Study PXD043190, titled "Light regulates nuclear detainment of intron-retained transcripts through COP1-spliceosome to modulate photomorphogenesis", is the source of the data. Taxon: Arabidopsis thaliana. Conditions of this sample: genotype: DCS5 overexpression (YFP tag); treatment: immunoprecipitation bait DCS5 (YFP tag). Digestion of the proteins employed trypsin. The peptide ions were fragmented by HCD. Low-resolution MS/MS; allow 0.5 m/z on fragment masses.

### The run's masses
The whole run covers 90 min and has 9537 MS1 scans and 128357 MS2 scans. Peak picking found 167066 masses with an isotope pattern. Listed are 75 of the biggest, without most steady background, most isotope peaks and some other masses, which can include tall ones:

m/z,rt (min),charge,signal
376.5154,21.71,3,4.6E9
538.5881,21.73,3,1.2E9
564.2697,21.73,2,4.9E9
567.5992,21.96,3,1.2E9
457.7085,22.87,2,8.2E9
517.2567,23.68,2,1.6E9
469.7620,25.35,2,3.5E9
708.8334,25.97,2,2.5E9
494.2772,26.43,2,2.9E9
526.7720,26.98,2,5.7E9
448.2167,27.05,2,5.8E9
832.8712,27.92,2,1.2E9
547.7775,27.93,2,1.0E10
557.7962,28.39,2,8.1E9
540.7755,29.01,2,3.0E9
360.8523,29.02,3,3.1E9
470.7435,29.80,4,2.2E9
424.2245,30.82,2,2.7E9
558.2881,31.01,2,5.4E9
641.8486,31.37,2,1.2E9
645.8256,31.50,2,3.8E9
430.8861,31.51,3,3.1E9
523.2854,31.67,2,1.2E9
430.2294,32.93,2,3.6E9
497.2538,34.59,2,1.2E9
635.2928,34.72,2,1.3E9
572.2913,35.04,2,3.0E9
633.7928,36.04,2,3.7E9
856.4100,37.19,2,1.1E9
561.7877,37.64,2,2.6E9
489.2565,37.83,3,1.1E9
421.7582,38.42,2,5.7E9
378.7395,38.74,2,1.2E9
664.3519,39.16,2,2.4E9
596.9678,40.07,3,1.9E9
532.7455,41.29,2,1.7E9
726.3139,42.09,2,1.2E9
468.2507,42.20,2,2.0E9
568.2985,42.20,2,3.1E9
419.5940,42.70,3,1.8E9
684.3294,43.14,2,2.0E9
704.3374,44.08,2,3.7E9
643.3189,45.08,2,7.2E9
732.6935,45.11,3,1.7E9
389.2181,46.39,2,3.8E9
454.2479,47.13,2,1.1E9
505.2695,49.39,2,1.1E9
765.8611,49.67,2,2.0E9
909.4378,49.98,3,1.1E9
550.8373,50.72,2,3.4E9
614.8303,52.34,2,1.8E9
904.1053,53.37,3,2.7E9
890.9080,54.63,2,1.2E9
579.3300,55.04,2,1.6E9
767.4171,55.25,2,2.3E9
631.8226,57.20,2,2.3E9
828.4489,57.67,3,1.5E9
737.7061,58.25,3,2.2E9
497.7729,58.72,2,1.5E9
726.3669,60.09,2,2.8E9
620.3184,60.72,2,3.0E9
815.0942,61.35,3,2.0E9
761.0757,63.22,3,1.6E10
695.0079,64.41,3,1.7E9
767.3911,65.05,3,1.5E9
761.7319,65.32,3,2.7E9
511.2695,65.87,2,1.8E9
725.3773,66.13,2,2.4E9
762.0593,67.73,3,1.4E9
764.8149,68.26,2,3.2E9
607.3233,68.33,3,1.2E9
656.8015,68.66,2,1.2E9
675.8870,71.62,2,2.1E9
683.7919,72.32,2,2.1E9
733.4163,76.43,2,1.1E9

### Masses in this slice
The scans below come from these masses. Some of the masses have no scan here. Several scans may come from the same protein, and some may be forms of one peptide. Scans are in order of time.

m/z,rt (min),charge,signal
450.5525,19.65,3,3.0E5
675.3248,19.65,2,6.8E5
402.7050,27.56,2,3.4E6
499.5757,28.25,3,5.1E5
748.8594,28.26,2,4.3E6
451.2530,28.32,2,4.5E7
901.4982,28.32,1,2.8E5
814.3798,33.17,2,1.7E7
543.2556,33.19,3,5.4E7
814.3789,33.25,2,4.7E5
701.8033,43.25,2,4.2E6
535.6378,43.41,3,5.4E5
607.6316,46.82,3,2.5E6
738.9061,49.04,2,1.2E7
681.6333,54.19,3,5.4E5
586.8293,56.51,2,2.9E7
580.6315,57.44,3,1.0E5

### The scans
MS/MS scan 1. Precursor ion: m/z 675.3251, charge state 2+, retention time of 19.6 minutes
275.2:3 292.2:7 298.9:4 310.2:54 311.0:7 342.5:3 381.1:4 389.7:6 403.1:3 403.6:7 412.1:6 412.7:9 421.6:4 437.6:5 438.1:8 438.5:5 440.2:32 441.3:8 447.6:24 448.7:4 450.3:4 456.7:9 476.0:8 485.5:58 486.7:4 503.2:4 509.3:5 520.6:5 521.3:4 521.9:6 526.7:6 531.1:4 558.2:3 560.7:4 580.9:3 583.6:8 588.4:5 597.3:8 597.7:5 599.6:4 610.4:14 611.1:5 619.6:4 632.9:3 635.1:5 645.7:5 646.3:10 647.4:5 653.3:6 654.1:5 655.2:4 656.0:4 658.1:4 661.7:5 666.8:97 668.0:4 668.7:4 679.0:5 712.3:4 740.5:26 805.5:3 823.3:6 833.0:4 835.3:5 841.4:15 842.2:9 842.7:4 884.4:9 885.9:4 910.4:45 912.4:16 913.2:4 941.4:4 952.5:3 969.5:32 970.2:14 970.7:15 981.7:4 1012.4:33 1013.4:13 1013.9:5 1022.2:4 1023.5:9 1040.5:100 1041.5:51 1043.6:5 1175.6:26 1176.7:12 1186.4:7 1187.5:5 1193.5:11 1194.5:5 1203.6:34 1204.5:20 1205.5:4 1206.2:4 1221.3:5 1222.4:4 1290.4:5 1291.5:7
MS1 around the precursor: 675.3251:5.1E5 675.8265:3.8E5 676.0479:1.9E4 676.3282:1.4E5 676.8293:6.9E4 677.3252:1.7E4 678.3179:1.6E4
What it could be:
- RPADGNETAGAYK: near certain
Explained peaks: 310.2 -> y(2) | 381.1 -> y(3) | 438.1 -> y(4) | 509.3 -> y(5) | 610.4 -> y(6) | 910.4 -> y(9) | 1193.5 -> y(12) | 440.2 -> b(4) | 841.4 -> b(8) | 912.4 -> b(9) | 456.7 -> b(9)(2+) | 969.5 -> b(10) | 485.5 -> b(10)(2+) | 1040.5 -> b(11) | 1203.6 -> b(12) | 292.2 -> y(2)-H2O | 835.3 -> y(8)-H2O | 823.3 -> b(8)-H2O | 952.5 -> b(10)-NH3 | 1023.5 -> b(11)-NH3 | 1186.4 -> b(12)-NH3 | 884.4 -> a(9) | 1175.6 -> y(12)-H2O or a(12) | 666.8 -> precursor-H2O(2+) | 441.3 -> b(4) M+1 | 842.2 -> b(8) M+1 | 1041.5 -> b(11) M+1 | 1187.5 -> b(12)-NH3 M+1 | 1194.5 -> y(12) M+1 | 1204.5 -> b(12) M+1

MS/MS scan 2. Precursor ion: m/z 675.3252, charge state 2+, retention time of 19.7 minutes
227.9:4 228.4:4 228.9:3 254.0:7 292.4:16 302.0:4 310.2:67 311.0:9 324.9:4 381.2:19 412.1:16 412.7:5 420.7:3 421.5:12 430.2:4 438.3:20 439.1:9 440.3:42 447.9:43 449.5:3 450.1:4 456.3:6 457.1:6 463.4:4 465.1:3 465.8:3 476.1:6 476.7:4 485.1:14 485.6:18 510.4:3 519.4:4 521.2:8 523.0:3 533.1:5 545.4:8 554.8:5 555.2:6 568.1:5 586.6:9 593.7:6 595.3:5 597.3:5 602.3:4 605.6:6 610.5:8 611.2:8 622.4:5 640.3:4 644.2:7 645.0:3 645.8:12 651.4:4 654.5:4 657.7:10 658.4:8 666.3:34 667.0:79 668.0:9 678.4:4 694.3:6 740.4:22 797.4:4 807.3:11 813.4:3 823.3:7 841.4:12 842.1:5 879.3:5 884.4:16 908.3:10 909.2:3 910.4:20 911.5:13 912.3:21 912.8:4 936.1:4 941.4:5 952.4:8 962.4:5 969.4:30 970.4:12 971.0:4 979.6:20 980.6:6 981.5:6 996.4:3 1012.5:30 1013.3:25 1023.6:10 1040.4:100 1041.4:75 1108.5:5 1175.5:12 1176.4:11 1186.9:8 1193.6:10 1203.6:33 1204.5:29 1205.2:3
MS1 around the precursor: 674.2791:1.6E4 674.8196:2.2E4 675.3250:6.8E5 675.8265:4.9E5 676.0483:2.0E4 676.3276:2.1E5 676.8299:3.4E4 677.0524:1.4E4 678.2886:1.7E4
The same precursor as scan 1 and at about the same time. The peaks in common include that scan's b(11), b(12), y(2), y(3), y(4), y(6), y(9) and y(12).
What it could be:
- RPADGNETAGAYK: near certain
Explained peaks: 310.2 -> y(2) | 381.2 -> y(3) | 438.3 -> y(4) | 610.5 -> y(6) | 910.4 -> y(9) | 1193.6 -> y(12) | 254.0 -> b(2) | 440.3 -> b(4) | 611.2 -> b(6) | 740.4 -> b(7) | 841.4 -> b(8) | 912.3 -> b(9) | 969.4 -> b(10) | 1040.4 -> b(11) | 1203.6 -> b(12) | 952.4 -> b(10)-NH3 | 412.1 -> a(4) | 884.4 -> a(9) | 1175.5 -> y(12)-H2O or a(12) | 666.3 -> precursor-H2O(2+) | 911.5 -> y(9) M+1 | 970.4 -> b(10) M+1 | 1041.4 -> b(11) M+1 | 1204.5 -> b(12) M+1

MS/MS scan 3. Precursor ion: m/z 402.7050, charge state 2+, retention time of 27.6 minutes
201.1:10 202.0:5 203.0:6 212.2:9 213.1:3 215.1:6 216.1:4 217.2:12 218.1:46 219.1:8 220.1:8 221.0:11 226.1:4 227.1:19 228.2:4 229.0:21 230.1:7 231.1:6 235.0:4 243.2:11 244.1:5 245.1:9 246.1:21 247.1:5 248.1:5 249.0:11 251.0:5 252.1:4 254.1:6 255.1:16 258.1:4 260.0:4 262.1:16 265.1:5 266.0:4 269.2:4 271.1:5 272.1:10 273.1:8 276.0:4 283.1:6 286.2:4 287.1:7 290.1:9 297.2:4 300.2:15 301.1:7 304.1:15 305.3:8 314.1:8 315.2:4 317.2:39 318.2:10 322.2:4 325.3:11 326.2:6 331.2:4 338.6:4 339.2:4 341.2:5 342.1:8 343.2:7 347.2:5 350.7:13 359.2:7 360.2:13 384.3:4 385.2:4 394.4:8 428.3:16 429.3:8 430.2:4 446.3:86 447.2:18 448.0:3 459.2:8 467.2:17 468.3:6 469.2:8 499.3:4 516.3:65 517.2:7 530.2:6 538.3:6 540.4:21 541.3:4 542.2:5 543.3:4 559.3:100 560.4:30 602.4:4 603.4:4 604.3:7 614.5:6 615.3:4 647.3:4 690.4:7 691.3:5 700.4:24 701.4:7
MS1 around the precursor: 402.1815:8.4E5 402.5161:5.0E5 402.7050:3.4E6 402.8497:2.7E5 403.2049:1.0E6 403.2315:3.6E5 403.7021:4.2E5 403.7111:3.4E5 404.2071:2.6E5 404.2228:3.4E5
What it could be:
- NMIEAAR: likely
- NMLEAAR: long shot
I/L variants: identical fragment masses.
Explained peaks (top candidate): 317.2 -> y(3) | 446.3 -> y(4) | 559.3 -> y(5) | 690.4 -> y(6) | 359.2 -> b(3) | 300.2 -> y(3)-NH3 | 229.0 -> b(2)-NH3 | 341.2 -> b(3)-H2O | 342.1 -> b(3)-NH3 | 218.1 -> a(2) | 331.2 -> a(3) | 246.1 -> b(2) or y(2) | 447.2 -> y(4) M+1 | 560.4 -> y(5) M+1

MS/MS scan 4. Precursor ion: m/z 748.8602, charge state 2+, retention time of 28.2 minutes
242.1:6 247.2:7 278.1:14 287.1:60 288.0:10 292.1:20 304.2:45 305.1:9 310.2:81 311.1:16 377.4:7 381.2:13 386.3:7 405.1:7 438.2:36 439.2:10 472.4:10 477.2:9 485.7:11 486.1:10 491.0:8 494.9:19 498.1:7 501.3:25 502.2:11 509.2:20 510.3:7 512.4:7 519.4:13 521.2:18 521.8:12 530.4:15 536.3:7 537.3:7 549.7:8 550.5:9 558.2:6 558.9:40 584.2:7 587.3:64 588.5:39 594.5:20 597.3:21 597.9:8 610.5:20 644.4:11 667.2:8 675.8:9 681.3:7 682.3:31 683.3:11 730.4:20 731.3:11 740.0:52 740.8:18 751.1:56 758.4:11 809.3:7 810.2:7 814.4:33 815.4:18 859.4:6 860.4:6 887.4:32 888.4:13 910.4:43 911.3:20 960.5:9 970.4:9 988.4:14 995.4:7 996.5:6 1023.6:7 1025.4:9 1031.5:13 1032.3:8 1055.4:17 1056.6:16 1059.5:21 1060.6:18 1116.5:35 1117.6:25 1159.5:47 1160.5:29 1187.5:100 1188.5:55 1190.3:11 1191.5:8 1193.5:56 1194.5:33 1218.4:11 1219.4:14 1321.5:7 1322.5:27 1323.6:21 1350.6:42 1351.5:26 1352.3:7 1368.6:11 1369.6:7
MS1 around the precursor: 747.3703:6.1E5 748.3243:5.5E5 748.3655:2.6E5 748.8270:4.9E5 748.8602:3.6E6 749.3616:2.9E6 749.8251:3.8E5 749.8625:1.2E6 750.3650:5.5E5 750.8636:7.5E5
Compared with scan 2, the neutral mass is about 147.07 Da heavier. Shared peaks include that scan's y(2), y(3), y(4), y(9) and y(12). Moved by the same mass: scan 2's b(4) to 587.3 (b(5) here), b(6) to 758.4 (b(7) here), b(7) to 887.4 (b(8) here), b(8) to 988.4 (b(9) here), b(9) to 1059.5 (b(10) here).
What it could be:
- FRPADGNETAGAYK: near certain
Explained peaks: 310.2 -> y(2) | 381.2 -> y(3) | 438.2 -> y(4) | 509.2 -> y(5) | 910.4 -> y(9) | 1025.4 -> y(10) | 1193.5 -> y(12) | 597.3 -> y(12)(2+) | 304.2 -> b(2) | 472.4 -> b(4) | 587.3 -> b(5) | 644.4 -> b(6) | 758.4 -> b(7) | 887.4 -> b(8) | 988.4 -> b(9) | 494.9 -> b(9)(2+) | 1059.5 -> b(10) | 530.4 -> b(10)(2+) | 1116.5 -> b(11) | 558.9 -> b(11)(2+) | 1187.5 -> b(12) | 1350.6 -> b(13) | 292.1 -> y(2)-H2O | 287.1 -> b(2)-NH3 | 970.4 -> b(9)-H2O | 859.4 -> a(8) | 1031.5 -> a(10) | 740.0 -> precursor-H2O(2+) | 439.2 -> y(4) M+1 | 510.3 -> y(5) M+1 | 888.4 -> b(8) M+1 | 911.3 -> y(9) M+1 | 1117.6 -> b(11) M+1 | 1188.5 -> b(12) M+1 | 1194.5 -> y(12) M+1 | 1351.5 -> b(13) M+1

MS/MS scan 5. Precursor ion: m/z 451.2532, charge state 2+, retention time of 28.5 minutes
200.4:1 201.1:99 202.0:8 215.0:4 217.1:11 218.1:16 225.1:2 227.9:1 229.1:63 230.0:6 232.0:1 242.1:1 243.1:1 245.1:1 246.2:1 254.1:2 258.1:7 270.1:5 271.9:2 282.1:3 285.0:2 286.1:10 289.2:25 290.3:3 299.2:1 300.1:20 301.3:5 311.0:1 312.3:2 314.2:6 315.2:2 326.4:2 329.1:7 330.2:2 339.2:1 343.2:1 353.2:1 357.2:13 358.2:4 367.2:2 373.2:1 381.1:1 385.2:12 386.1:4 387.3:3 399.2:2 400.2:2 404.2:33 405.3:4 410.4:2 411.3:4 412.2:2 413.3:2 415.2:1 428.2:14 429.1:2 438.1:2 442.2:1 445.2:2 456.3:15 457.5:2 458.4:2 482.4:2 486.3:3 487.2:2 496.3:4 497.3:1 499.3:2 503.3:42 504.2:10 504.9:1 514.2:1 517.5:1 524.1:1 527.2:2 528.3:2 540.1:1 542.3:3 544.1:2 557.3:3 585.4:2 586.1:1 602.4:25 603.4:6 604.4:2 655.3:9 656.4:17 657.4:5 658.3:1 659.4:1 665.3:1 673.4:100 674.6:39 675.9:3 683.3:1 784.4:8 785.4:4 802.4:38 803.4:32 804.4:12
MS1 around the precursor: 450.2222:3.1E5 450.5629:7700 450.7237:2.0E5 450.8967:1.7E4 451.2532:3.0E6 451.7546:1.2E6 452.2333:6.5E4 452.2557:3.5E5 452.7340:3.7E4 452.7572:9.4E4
What it could be:
- VEAVVDAAK: near certain
Explained peaks: 218.1 -> y(2) | 289.2 -> y(3) | 404.2 -> y(4) | 503.3 -> y(5) | 602.4 -> y(6) | 673.4 -> y(7) | 802.4 -> y(8) | 229.1 -> b(2) | 300.1 -> b(3) | 486.3 -> y(5)-NH3 | 655.3 -> y(7)-H2O | 784.4 -> y(8)-H2O | 282.1 -> b(3)-H2O | 201.1 -> a(2) | 656.4 -> y(7)-NH3 or a(7) | 405.3 -> y(4) M+1 | 504.2 -> y(5) M+1 | 603.4 -> y(6) M+1 | 674.6 -> y(7) M+1

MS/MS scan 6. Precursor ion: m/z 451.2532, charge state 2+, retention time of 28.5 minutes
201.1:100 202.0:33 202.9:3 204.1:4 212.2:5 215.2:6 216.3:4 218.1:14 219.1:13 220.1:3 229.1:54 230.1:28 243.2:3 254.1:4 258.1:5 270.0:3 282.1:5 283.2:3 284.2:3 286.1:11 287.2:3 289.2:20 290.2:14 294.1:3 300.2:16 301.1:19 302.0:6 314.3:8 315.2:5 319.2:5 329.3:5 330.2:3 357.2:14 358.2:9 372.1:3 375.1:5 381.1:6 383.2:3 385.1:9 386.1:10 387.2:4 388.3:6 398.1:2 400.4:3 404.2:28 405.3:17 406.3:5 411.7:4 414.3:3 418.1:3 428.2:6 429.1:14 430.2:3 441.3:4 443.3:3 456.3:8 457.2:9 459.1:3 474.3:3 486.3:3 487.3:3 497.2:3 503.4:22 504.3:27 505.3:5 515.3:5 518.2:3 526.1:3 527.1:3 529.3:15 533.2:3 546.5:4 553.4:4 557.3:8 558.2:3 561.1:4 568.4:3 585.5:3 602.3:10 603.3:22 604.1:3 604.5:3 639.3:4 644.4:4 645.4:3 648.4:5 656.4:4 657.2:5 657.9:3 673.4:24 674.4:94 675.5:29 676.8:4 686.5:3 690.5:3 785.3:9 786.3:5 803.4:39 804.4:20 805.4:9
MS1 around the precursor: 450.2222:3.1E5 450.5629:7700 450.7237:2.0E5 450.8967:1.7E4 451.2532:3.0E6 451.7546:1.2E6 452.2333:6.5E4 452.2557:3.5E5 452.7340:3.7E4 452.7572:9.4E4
Same precursor as scan 5 and at about the same time. Shared peaks include scan 5's b(2), b(3), y(2), y(3), y(4), y(5), y(6) and y(7).
What it could be:
- VEAVVDAAK: near certain
Explained peaks: 218.1 -> y(2) | 289.2 -> y(3) | 404.2 -> y(4) | 503.4 -> y(5) | 602.3 -> y(6) | 673.4 -> y(7) | 229.1 -> b(2) | 300.2 -> b(3) | 486.3 -> y(5)-NH3 | 201.1 -> a(2)

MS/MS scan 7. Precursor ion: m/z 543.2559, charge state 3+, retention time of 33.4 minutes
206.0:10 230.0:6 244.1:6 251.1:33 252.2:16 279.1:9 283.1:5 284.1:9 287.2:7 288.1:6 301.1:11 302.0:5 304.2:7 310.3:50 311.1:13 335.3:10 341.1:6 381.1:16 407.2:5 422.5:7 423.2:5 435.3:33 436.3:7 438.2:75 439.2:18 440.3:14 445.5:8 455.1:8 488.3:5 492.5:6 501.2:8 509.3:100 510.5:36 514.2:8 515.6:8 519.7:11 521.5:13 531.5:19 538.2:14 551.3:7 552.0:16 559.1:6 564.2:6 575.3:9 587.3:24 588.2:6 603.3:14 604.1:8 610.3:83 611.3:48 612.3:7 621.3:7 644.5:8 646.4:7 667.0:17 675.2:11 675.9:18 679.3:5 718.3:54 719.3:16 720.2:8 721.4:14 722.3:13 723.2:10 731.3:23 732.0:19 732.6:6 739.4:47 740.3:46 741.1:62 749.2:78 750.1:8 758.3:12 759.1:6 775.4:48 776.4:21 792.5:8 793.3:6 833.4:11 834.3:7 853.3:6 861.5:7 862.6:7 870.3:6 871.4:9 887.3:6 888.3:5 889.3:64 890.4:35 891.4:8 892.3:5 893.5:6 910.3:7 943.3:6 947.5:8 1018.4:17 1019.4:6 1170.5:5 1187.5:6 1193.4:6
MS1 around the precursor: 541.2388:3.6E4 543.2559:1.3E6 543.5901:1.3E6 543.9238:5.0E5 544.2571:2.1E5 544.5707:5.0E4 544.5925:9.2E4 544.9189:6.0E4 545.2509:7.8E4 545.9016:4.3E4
Compared with scan 4, this peptide measures about 131.04 Da heavier. The peaks in common include that scan's y(2), y(3), y(4), y(5), y(9) and y(12). Shifted by that mass: that scan's b(2) to 435.3 (b(3) here), b(4) to 603.3 (b(5) here), b(5) to 718.3 (b(6) here), b(6) to 775.4 (b(7) here), b(7) to 889.3 (b(8) here).
What it could be:
- MFRPADGNETAGAYK: near certain
Explained peaks: 310.3 -> y(2) | 381.1 -> y(3) | 438.2 -> y(4) | 509.3 -> y(5) | 610.3 -> y(6) | 739.4 -> y(7) | 853.3 -> y(8) | 910.3 -> y(9) | 1193.4 -> y(12) | 675.2 -> y(13)(2+) | 749.2 -> y(14)(2+) | 279.1 -> b(2) | 435.3 -> b(3) | 603.3 -> b(5) | 718.3 -> b(6) | 775.4 -> b(7) | 889.3 -> b(8) | 445.5 -> b(8)(2+) | 1018.4 -> b(9) | 741.1 -> b(14)(2+) | 514.2 -> b(4)-H2O | 871.4 -> b(8)-H2O | 251.1 -> a(2) | 407.2 -> a(3) | 436.3 -> b(3) M+1 | 439.2 -> y(4) M+1 | 510.5 -> y(5) M+1 | 719.3 -> b(6) M+1 | 776.4 -> b(7) M+1 | 890.4 -> b(8) M+1 | 1019.4 -> b(9) M+1

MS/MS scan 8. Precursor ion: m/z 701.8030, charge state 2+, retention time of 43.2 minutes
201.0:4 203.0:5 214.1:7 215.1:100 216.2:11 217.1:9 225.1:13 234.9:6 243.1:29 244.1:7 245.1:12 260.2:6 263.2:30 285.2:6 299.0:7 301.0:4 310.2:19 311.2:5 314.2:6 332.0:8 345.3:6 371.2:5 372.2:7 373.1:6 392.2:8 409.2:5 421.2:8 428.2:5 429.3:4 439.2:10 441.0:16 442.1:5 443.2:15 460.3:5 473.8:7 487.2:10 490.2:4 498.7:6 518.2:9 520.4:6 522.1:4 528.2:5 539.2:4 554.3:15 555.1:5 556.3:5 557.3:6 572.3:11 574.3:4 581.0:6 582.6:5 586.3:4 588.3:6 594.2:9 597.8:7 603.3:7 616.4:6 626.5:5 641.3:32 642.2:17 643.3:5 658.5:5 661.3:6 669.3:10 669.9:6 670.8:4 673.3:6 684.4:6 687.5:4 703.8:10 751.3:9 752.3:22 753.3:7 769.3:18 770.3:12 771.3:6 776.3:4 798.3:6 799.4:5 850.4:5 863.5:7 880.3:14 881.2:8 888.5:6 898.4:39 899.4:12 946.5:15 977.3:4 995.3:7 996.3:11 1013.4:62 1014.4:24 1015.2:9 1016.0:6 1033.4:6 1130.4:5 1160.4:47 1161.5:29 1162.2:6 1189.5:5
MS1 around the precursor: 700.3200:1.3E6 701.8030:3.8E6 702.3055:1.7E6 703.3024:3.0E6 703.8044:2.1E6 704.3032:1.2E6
What it could be:
- ELFDEQSDEYK: near certain
Explained peaks: 310.2 -> y(2) | 439.2 -> y(3) | 554.3 -> y(4) | 641.3 -> y(5) | 769.3 -> y(6) | 898.4 -> y(7) | 1013.4 -> y(8) | 1160.4 -> y(9) | 243.1 -> b(2) | 421.2 -> y(3)-H2O | 751.3 -> y(6)-H2O | 752.3 -> y(6)-NH3 | 880.3 -> y(7)-H2O | 995.3 -> y(8)-H2O | 996.3 -> y(8)-NH3 | 225.1 -> b(2)-H2O | 372.2 -> b(3)-H2O | 487.2 -> b(4)-H2O | 215.1 -> a(2) | 642.2 -> y(5) M+1 | 753.3 -> y(6)-NH3 M+1 | 770.3 -> y(6) M+1 | 881.2 -> y(7)-H2O M+1 | 899.4 -> y(7) M+1 | 1014.4 -> y(8) M+1 | 1161.5 -> y(9) M+1

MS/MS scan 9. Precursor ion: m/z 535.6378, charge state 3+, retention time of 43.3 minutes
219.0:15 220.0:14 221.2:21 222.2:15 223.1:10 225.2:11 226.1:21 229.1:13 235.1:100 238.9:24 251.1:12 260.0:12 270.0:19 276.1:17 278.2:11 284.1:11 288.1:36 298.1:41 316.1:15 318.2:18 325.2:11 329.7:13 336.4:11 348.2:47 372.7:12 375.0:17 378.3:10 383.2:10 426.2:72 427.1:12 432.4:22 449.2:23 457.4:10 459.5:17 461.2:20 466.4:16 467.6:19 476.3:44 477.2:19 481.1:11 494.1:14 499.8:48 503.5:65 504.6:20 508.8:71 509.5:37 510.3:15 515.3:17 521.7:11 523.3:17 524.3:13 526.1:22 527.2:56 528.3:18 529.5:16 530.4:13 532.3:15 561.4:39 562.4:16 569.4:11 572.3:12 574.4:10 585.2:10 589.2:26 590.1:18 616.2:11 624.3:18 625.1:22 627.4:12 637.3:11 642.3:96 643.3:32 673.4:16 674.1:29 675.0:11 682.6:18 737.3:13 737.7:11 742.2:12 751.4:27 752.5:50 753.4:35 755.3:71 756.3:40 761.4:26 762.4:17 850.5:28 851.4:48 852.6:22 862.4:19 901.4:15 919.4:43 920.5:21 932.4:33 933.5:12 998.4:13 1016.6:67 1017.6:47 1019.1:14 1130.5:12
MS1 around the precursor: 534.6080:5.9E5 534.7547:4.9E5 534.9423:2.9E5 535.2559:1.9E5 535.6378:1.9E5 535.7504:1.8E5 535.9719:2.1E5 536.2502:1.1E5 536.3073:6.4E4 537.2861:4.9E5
What it could be:
- KLPHLPGTSIEGVEK: near certain
Explained peaks: 276.1 -> y(2) | 375.0 -> y(3) | 561.4 -> y(5) | 761.4 -> y(7) | 862.4 -> y(8) | 919.4 -> y(9) | 1016.6 -> y(10) | 508.8 -> y(10)(2+) | 682.6 -> y(13)(2+) | 476.3 -> b(4) | 589.2 -> b(5) | 466.4 -> b(9)(2+) | 572.3 -> b(5)-NH3 | 477.2 -> b(4) M+1 | 562.4 -> y(5) M+1 | 920.5 -> y(9) M+1 | 1017.6 -> y(10) M+1

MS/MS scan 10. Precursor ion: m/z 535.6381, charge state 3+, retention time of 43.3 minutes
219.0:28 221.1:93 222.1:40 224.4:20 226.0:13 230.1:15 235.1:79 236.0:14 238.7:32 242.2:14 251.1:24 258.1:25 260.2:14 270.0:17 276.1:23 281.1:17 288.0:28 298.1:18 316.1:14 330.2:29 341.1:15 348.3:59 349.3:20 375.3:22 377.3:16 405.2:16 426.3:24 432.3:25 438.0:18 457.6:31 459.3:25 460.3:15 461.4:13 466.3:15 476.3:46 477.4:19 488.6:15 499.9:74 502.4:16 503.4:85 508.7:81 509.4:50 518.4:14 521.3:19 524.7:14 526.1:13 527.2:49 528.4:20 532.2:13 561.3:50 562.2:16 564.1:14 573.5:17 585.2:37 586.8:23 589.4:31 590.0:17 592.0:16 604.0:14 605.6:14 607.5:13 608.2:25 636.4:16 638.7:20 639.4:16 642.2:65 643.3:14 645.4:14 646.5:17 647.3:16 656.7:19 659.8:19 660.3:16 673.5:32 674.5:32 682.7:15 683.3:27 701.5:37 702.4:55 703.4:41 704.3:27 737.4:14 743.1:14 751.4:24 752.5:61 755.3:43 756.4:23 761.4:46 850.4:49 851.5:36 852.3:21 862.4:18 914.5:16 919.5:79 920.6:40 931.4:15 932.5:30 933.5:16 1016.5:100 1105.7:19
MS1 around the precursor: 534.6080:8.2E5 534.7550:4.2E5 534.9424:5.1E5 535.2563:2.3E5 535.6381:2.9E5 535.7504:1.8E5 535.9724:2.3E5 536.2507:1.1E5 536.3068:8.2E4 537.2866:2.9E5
The same precursor as scan 9 and at about the same time. Shared peaks include scan 9's y(2), y(3), y(5), y(7), y(8), y(9), y(10) and y(10)(2+).
What it could be:
- KLPHLPGTSIEGVEK: near certain
Explained peaks: 276.1 -> y(2) | 375.3 -> y(3) | 432.3 -> y(4) | 561.3 -> y(5) | 674.5 -> y(6) | 761.4 -> y(7) | 862.4 -> y(8) | 919.5 -> y(9) | 1016.5 -> y(10) | 508.7 -> y(10)(2+) | 242.2 -> b(2) | 476.3 -> b(4) | 238.7 -> b(4)(2+) | 589.4 -> b(5) | 466.3 -> b(9)(2+) | 258.1 -> y(2)-H2O | 459.3 -> b(4)-NH3 | 477.4 -> b(4) M+1 | 562.2 -> y(5) M+1 | 920.6 -> y(9) M+1

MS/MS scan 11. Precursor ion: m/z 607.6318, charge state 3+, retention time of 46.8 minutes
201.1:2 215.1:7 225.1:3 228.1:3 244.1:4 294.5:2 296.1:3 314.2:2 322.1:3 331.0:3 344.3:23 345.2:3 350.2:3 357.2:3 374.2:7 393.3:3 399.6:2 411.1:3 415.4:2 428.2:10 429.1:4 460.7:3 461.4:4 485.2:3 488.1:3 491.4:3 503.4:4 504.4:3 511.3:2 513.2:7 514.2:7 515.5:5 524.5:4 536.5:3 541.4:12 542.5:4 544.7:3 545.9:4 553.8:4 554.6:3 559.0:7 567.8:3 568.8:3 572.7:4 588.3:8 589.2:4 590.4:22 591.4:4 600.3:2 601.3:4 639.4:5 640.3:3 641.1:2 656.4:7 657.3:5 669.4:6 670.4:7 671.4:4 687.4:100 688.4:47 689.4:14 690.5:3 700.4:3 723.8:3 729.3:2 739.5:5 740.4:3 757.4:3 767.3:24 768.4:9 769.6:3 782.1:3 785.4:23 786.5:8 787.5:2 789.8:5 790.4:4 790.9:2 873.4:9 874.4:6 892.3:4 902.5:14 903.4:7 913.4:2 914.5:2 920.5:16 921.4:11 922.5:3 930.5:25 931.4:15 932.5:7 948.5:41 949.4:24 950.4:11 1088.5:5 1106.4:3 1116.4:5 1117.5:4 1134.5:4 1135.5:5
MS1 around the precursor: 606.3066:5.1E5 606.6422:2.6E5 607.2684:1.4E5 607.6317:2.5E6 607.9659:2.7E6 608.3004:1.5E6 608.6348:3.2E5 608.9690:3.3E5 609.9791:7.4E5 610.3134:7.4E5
What it could be:
- ELEREQYWPSENLK: near certain
Explained peaks: 503.4 -> y(4) | 590.4 -> y(5) | 687.4 -> y(6) | 873.4 -> y(7) | 785.4 -> b(6) | 948.5 -> b(7) | 1134.5 -> b(8) | 567.8 -> b(8)(2+) | 669.4 -> y(6)-H2O | 428.2 -> y(7)-H2O(2+) | 225.1 -> b(2)-H2O | 511.3 -> b(4)-NH3 | 767.3 -> b(6)-H2O | 930.5 -> b(7)-H2O | 215.1 -> a(2) | 920.5 -> a(7) | 344.3 -> y(6)(2+) or a(3) | 591.4 -> y(5) M+1 | 688.4 -> y(6) M+1 | 786.5 -> b(6) M+1 | 874.4 -> y(7) M+1 | 931.4 -> b(7)-H2O M+1 | 949.4 -> b(7) M+1

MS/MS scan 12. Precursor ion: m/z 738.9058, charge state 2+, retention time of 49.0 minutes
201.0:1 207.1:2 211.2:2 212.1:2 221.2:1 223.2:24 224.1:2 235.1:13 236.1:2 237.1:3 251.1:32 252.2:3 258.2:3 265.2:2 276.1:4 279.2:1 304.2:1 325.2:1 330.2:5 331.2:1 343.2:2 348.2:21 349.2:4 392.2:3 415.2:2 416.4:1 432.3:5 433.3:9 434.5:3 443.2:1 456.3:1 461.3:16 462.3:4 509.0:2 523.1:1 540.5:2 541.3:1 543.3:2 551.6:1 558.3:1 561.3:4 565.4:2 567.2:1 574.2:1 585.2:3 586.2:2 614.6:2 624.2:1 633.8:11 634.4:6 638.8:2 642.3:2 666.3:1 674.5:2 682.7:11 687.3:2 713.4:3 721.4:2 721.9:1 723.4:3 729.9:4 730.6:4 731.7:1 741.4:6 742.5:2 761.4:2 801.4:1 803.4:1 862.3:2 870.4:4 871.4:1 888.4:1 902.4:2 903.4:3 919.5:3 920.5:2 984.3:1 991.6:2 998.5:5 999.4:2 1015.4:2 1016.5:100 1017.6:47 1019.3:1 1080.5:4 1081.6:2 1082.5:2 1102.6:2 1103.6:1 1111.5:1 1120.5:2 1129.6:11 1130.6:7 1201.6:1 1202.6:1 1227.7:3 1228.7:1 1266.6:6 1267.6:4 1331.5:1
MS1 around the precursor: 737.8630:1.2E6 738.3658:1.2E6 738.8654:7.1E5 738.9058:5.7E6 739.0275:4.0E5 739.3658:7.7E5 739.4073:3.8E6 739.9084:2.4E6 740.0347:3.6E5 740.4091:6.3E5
Compared with scan 9, the neutral mass is about 128.09 Da lighter. The peaks in common include that scan's y(2), y(5), y(9), y(10) and y(13)(2+). Shifted by that mass: that scan's b(4) to 348.2 (b(3) here), b(5) to 461.3 (b(4) here).
What it could be:
- LPHLPGTSIEGVEK: near certain
Explained peaks: 276.1 -> y(2) | 432.3 -> y(4) | 561.3 -> y(5) | 919.5 -> y(9) | 1016.5 -> y(10) | 1129.6 -> y(11) | 565.4 -> y(11)(2+) | 1266.6 -> y(12) | 633.8 -> y(12)(2+) | 682.7 -> y(13)(2+) | 211.2 -> b(2) | 348.2 -> b(3) | 461.3 -> b(4) | 258.2 -> y(2)-H2O | 902.4 -> y(9)-NH3 | 998.5 -> y(10)-H2O | 330.2 -> b(3)-H2O | 433.3 -> a(4) | 729.9 -> precursor-H2O(2+) | 462.3 -> b(4) M+1 | 920.5 -> y(9) M+1 | 999.4 -> y(10)-H2O M+1 | 1017.6 -> y(10) M+1 | 1130.6 -> y(11) M+1 | 1267.6 -> y(12) M+1

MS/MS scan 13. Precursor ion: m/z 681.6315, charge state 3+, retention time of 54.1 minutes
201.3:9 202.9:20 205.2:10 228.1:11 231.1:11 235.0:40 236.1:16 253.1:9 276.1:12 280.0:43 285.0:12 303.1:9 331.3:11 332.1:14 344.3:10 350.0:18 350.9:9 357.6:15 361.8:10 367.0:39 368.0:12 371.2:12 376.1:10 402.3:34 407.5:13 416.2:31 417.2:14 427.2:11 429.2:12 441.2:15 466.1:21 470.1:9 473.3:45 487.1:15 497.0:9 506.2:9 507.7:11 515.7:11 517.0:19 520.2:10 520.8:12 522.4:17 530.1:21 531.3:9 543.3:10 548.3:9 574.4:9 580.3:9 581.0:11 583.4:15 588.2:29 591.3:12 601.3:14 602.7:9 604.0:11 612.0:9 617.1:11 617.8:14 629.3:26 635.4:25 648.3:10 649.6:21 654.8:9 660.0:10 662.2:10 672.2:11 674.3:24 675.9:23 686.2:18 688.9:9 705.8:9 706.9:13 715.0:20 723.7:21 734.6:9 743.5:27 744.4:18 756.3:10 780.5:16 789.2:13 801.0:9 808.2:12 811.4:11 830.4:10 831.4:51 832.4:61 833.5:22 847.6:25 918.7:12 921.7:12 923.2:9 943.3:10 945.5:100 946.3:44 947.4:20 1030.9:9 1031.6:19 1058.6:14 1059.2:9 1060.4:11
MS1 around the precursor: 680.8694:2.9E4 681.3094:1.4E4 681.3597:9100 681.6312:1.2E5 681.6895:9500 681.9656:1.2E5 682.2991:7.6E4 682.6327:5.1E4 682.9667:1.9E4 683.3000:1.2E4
What it could be:
- SDFREPVNIGSDEMVSM(+15.99)N: near certain
Explained peaks: 280.0 -> y(2) | 367.0 -> y(3) | 466.1 -> y(4) | 847.6 -> y(15)(2+) | 202.9 -> b(2) | 350.0 -> b(3) | 506.2 -> b(4) | 831.4 -> b(7) | 416.2 -> b(7)(2+) | 945.5 -> b(8) | 473.3 -> b(8)(2+) | 1058.6 -> b(9) | 789.2 -> b(14)(2+) | 368.0 -> y(3) M+1 | 946.3 -> b(8) M+1

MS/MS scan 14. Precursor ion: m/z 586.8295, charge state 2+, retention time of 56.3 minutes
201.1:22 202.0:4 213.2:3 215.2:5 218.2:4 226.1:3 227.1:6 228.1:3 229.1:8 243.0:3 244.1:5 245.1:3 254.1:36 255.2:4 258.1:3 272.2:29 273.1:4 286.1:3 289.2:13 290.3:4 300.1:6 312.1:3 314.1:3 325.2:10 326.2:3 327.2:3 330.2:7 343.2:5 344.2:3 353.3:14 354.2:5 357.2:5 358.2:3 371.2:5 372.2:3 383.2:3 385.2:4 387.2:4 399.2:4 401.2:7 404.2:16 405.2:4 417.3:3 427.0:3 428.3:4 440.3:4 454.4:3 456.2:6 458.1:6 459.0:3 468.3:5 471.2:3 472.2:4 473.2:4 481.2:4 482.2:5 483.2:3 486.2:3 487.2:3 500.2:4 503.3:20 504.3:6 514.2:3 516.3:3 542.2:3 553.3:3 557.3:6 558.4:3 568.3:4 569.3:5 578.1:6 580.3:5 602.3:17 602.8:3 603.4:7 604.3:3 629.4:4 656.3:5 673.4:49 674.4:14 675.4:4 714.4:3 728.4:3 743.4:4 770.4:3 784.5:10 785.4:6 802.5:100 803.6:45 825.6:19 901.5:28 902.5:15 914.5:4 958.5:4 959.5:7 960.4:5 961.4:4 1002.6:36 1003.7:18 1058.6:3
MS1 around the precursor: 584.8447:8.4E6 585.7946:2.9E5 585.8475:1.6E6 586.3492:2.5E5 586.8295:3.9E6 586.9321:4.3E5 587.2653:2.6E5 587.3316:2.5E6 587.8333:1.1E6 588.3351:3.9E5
Compared with scan 5, the neutral mass is about 271.15 Da heavier. The peaks in common include that scan's y(2), y(3), y(4), y(5), y(6), y(7) and y(8). Shifted by that mass: scan 5's b(2) to 500.2 (b(5) here).
What it could be:
- GITVEAVVDAAK: near certain
Explained peaks: 218.2 -> y(2) | 289.2 -> y(3) | 404.2 -> y(4) | 503.3 -> y(5) | 602.3 -> y(6) | 673.4 -> y(7) | 802.5 -> y(8) | 901.5 -> y(9) | 1002.6 -> y(10) | 272.2 -> b(3) | 371.2 -> b(4) | 500.2 -> b(5) | 201.1 -> y(2)-NH3 | 387.2 -> y(4)-NH3 | 486.2 -> y(5)-NH3 | 784.5 -> y(8)-H2O | 254.1 -> b(3)-H2O | 353.3 -> b(4)-H2O | 482.2 -> b(5)-H2O | 553.3 -> b(6)-H2O | 244.1 -> a(3) | 343.2 -> a(4) | 354.2 -> b(4)-H2O M+1 | 405.2 -> y(4) M+1 | 504.3 -> y(5) M+1 | 674.4 -> y(7) M+1 | 803.6 -> y(8) M+1 | 902.5 -> y(9) M+1 | 1003.7 -> y(10) M+1

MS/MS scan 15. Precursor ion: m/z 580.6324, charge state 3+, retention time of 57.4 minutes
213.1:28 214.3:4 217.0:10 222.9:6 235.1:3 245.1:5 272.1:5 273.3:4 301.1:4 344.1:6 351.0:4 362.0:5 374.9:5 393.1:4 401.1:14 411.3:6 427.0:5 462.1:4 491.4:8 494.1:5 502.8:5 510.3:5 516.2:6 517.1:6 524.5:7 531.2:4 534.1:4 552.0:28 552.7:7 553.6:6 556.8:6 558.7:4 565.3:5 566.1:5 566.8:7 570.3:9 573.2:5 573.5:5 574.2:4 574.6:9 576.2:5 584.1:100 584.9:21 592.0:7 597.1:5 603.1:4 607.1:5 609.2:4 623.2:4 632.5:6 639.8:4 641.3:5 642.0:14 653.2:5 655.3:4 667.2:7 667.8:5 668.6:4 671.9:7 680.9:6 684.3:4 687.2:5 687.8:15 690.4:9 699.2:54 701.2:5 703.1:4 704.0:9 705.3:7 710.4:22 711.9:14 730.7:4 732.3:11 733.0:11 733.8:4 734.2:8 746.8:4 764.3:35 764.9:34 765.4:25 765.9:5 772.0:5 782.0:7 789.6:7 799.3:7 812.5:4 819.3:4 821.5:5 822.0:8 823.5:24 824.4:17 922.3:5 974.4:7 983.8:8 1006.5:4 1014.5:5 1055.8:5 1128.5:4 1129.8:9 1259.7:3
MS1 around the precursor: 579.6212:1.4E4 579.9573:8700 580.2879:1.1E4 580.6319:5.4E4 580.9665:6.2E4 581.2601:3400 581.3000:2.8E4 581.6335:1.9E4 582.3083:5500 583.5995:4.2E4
What it could be:
- VLMDDPM(+15.99)VLHGDIIR: near certain
Explained peaks: 710.4 -> y(6) | 823.5 -> y(7) | 699.2 -> y(12)(2+) | 764.3 -> y(13)(2+) | 213.1 -> b(2) | 344.1 -> b(3) | 401.1 -> y(3) or b(7)-H2O(2+) | 584.1 -> y(10)(2+) or b(10)(2+) | 574.6 -> precursor-H2O(3+)

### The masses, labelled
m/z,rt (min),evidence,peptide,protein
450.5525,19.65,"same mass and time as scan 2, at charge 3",RPADGNETAGAYK,TKL-1 (or a close relative)
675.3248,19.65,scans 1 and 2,RPADGNETAGAYK,TKL-1 (or a close relative)
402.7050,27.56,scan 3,NMIEAAR (I or L uncertain),At5g28840 (or a close relative)
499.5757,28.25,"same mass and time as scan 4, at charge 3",FRPADGNETAGAYK,TKL-1 (or a close relative)
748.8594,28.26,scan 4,FRPADGNETAGAYK,TKL-1 (or a close relative)
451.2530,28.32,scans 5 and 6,VEAVVDAAK,TKL-1
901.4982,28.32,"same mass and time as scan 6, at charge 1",VEAVVDAAK,TKL-1
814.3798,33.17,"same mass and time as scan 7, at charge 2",MFRPADGNETAGAYK,TKL-1 (or a close relative)
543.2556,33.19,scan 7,MFRPADGNETAGAYK,TKL-1 (or a close relative)
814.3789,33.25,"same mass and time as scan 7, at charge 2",MFRPADGNETAGAYK,TKL-1 (or a close relative)
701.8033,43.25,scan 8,ELFDEQSDEYK,TKL-1
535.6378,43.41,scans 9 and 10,KLPHLPGTSIEGVEK,TKL-1
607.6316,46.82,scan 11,ELEREQYWPSENLK,At5g28840
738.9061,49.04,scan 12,LPHLPGTSIEGVEK,TKL-1
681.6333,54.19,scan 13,SDFREPVNIGSDEMVSM(+15.99)N,At5g28840
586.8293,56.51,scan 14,GITVEAVVDAAK,TKL-1
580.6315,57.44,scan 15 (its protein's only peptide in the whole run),VLMDDPM(+15.99)VLHGDIIR,SYN4 (rests on one peptide)

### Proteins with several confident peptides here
- Scans 1, 2, 4, 5, 6, 7, 8, 9, 10, 12 and 14: 8 peptides of Transketolase-1, chloroplastic (TKL-1, Q8RWV0). These scans cover residues 568-582, 600-614, 665-675 and 727-738 of its 741 residues. 3 of the peptides could also come from a close relative.
- Scans 3, 11 and 13: 3 peptides of GDP-mannose 3,5-epimerase (At5g28840, Q93VR3). These scans cover residues 16-29, 125-131 and 261-278 of its 377 residues. 1 of the peptides could also come from a close relative.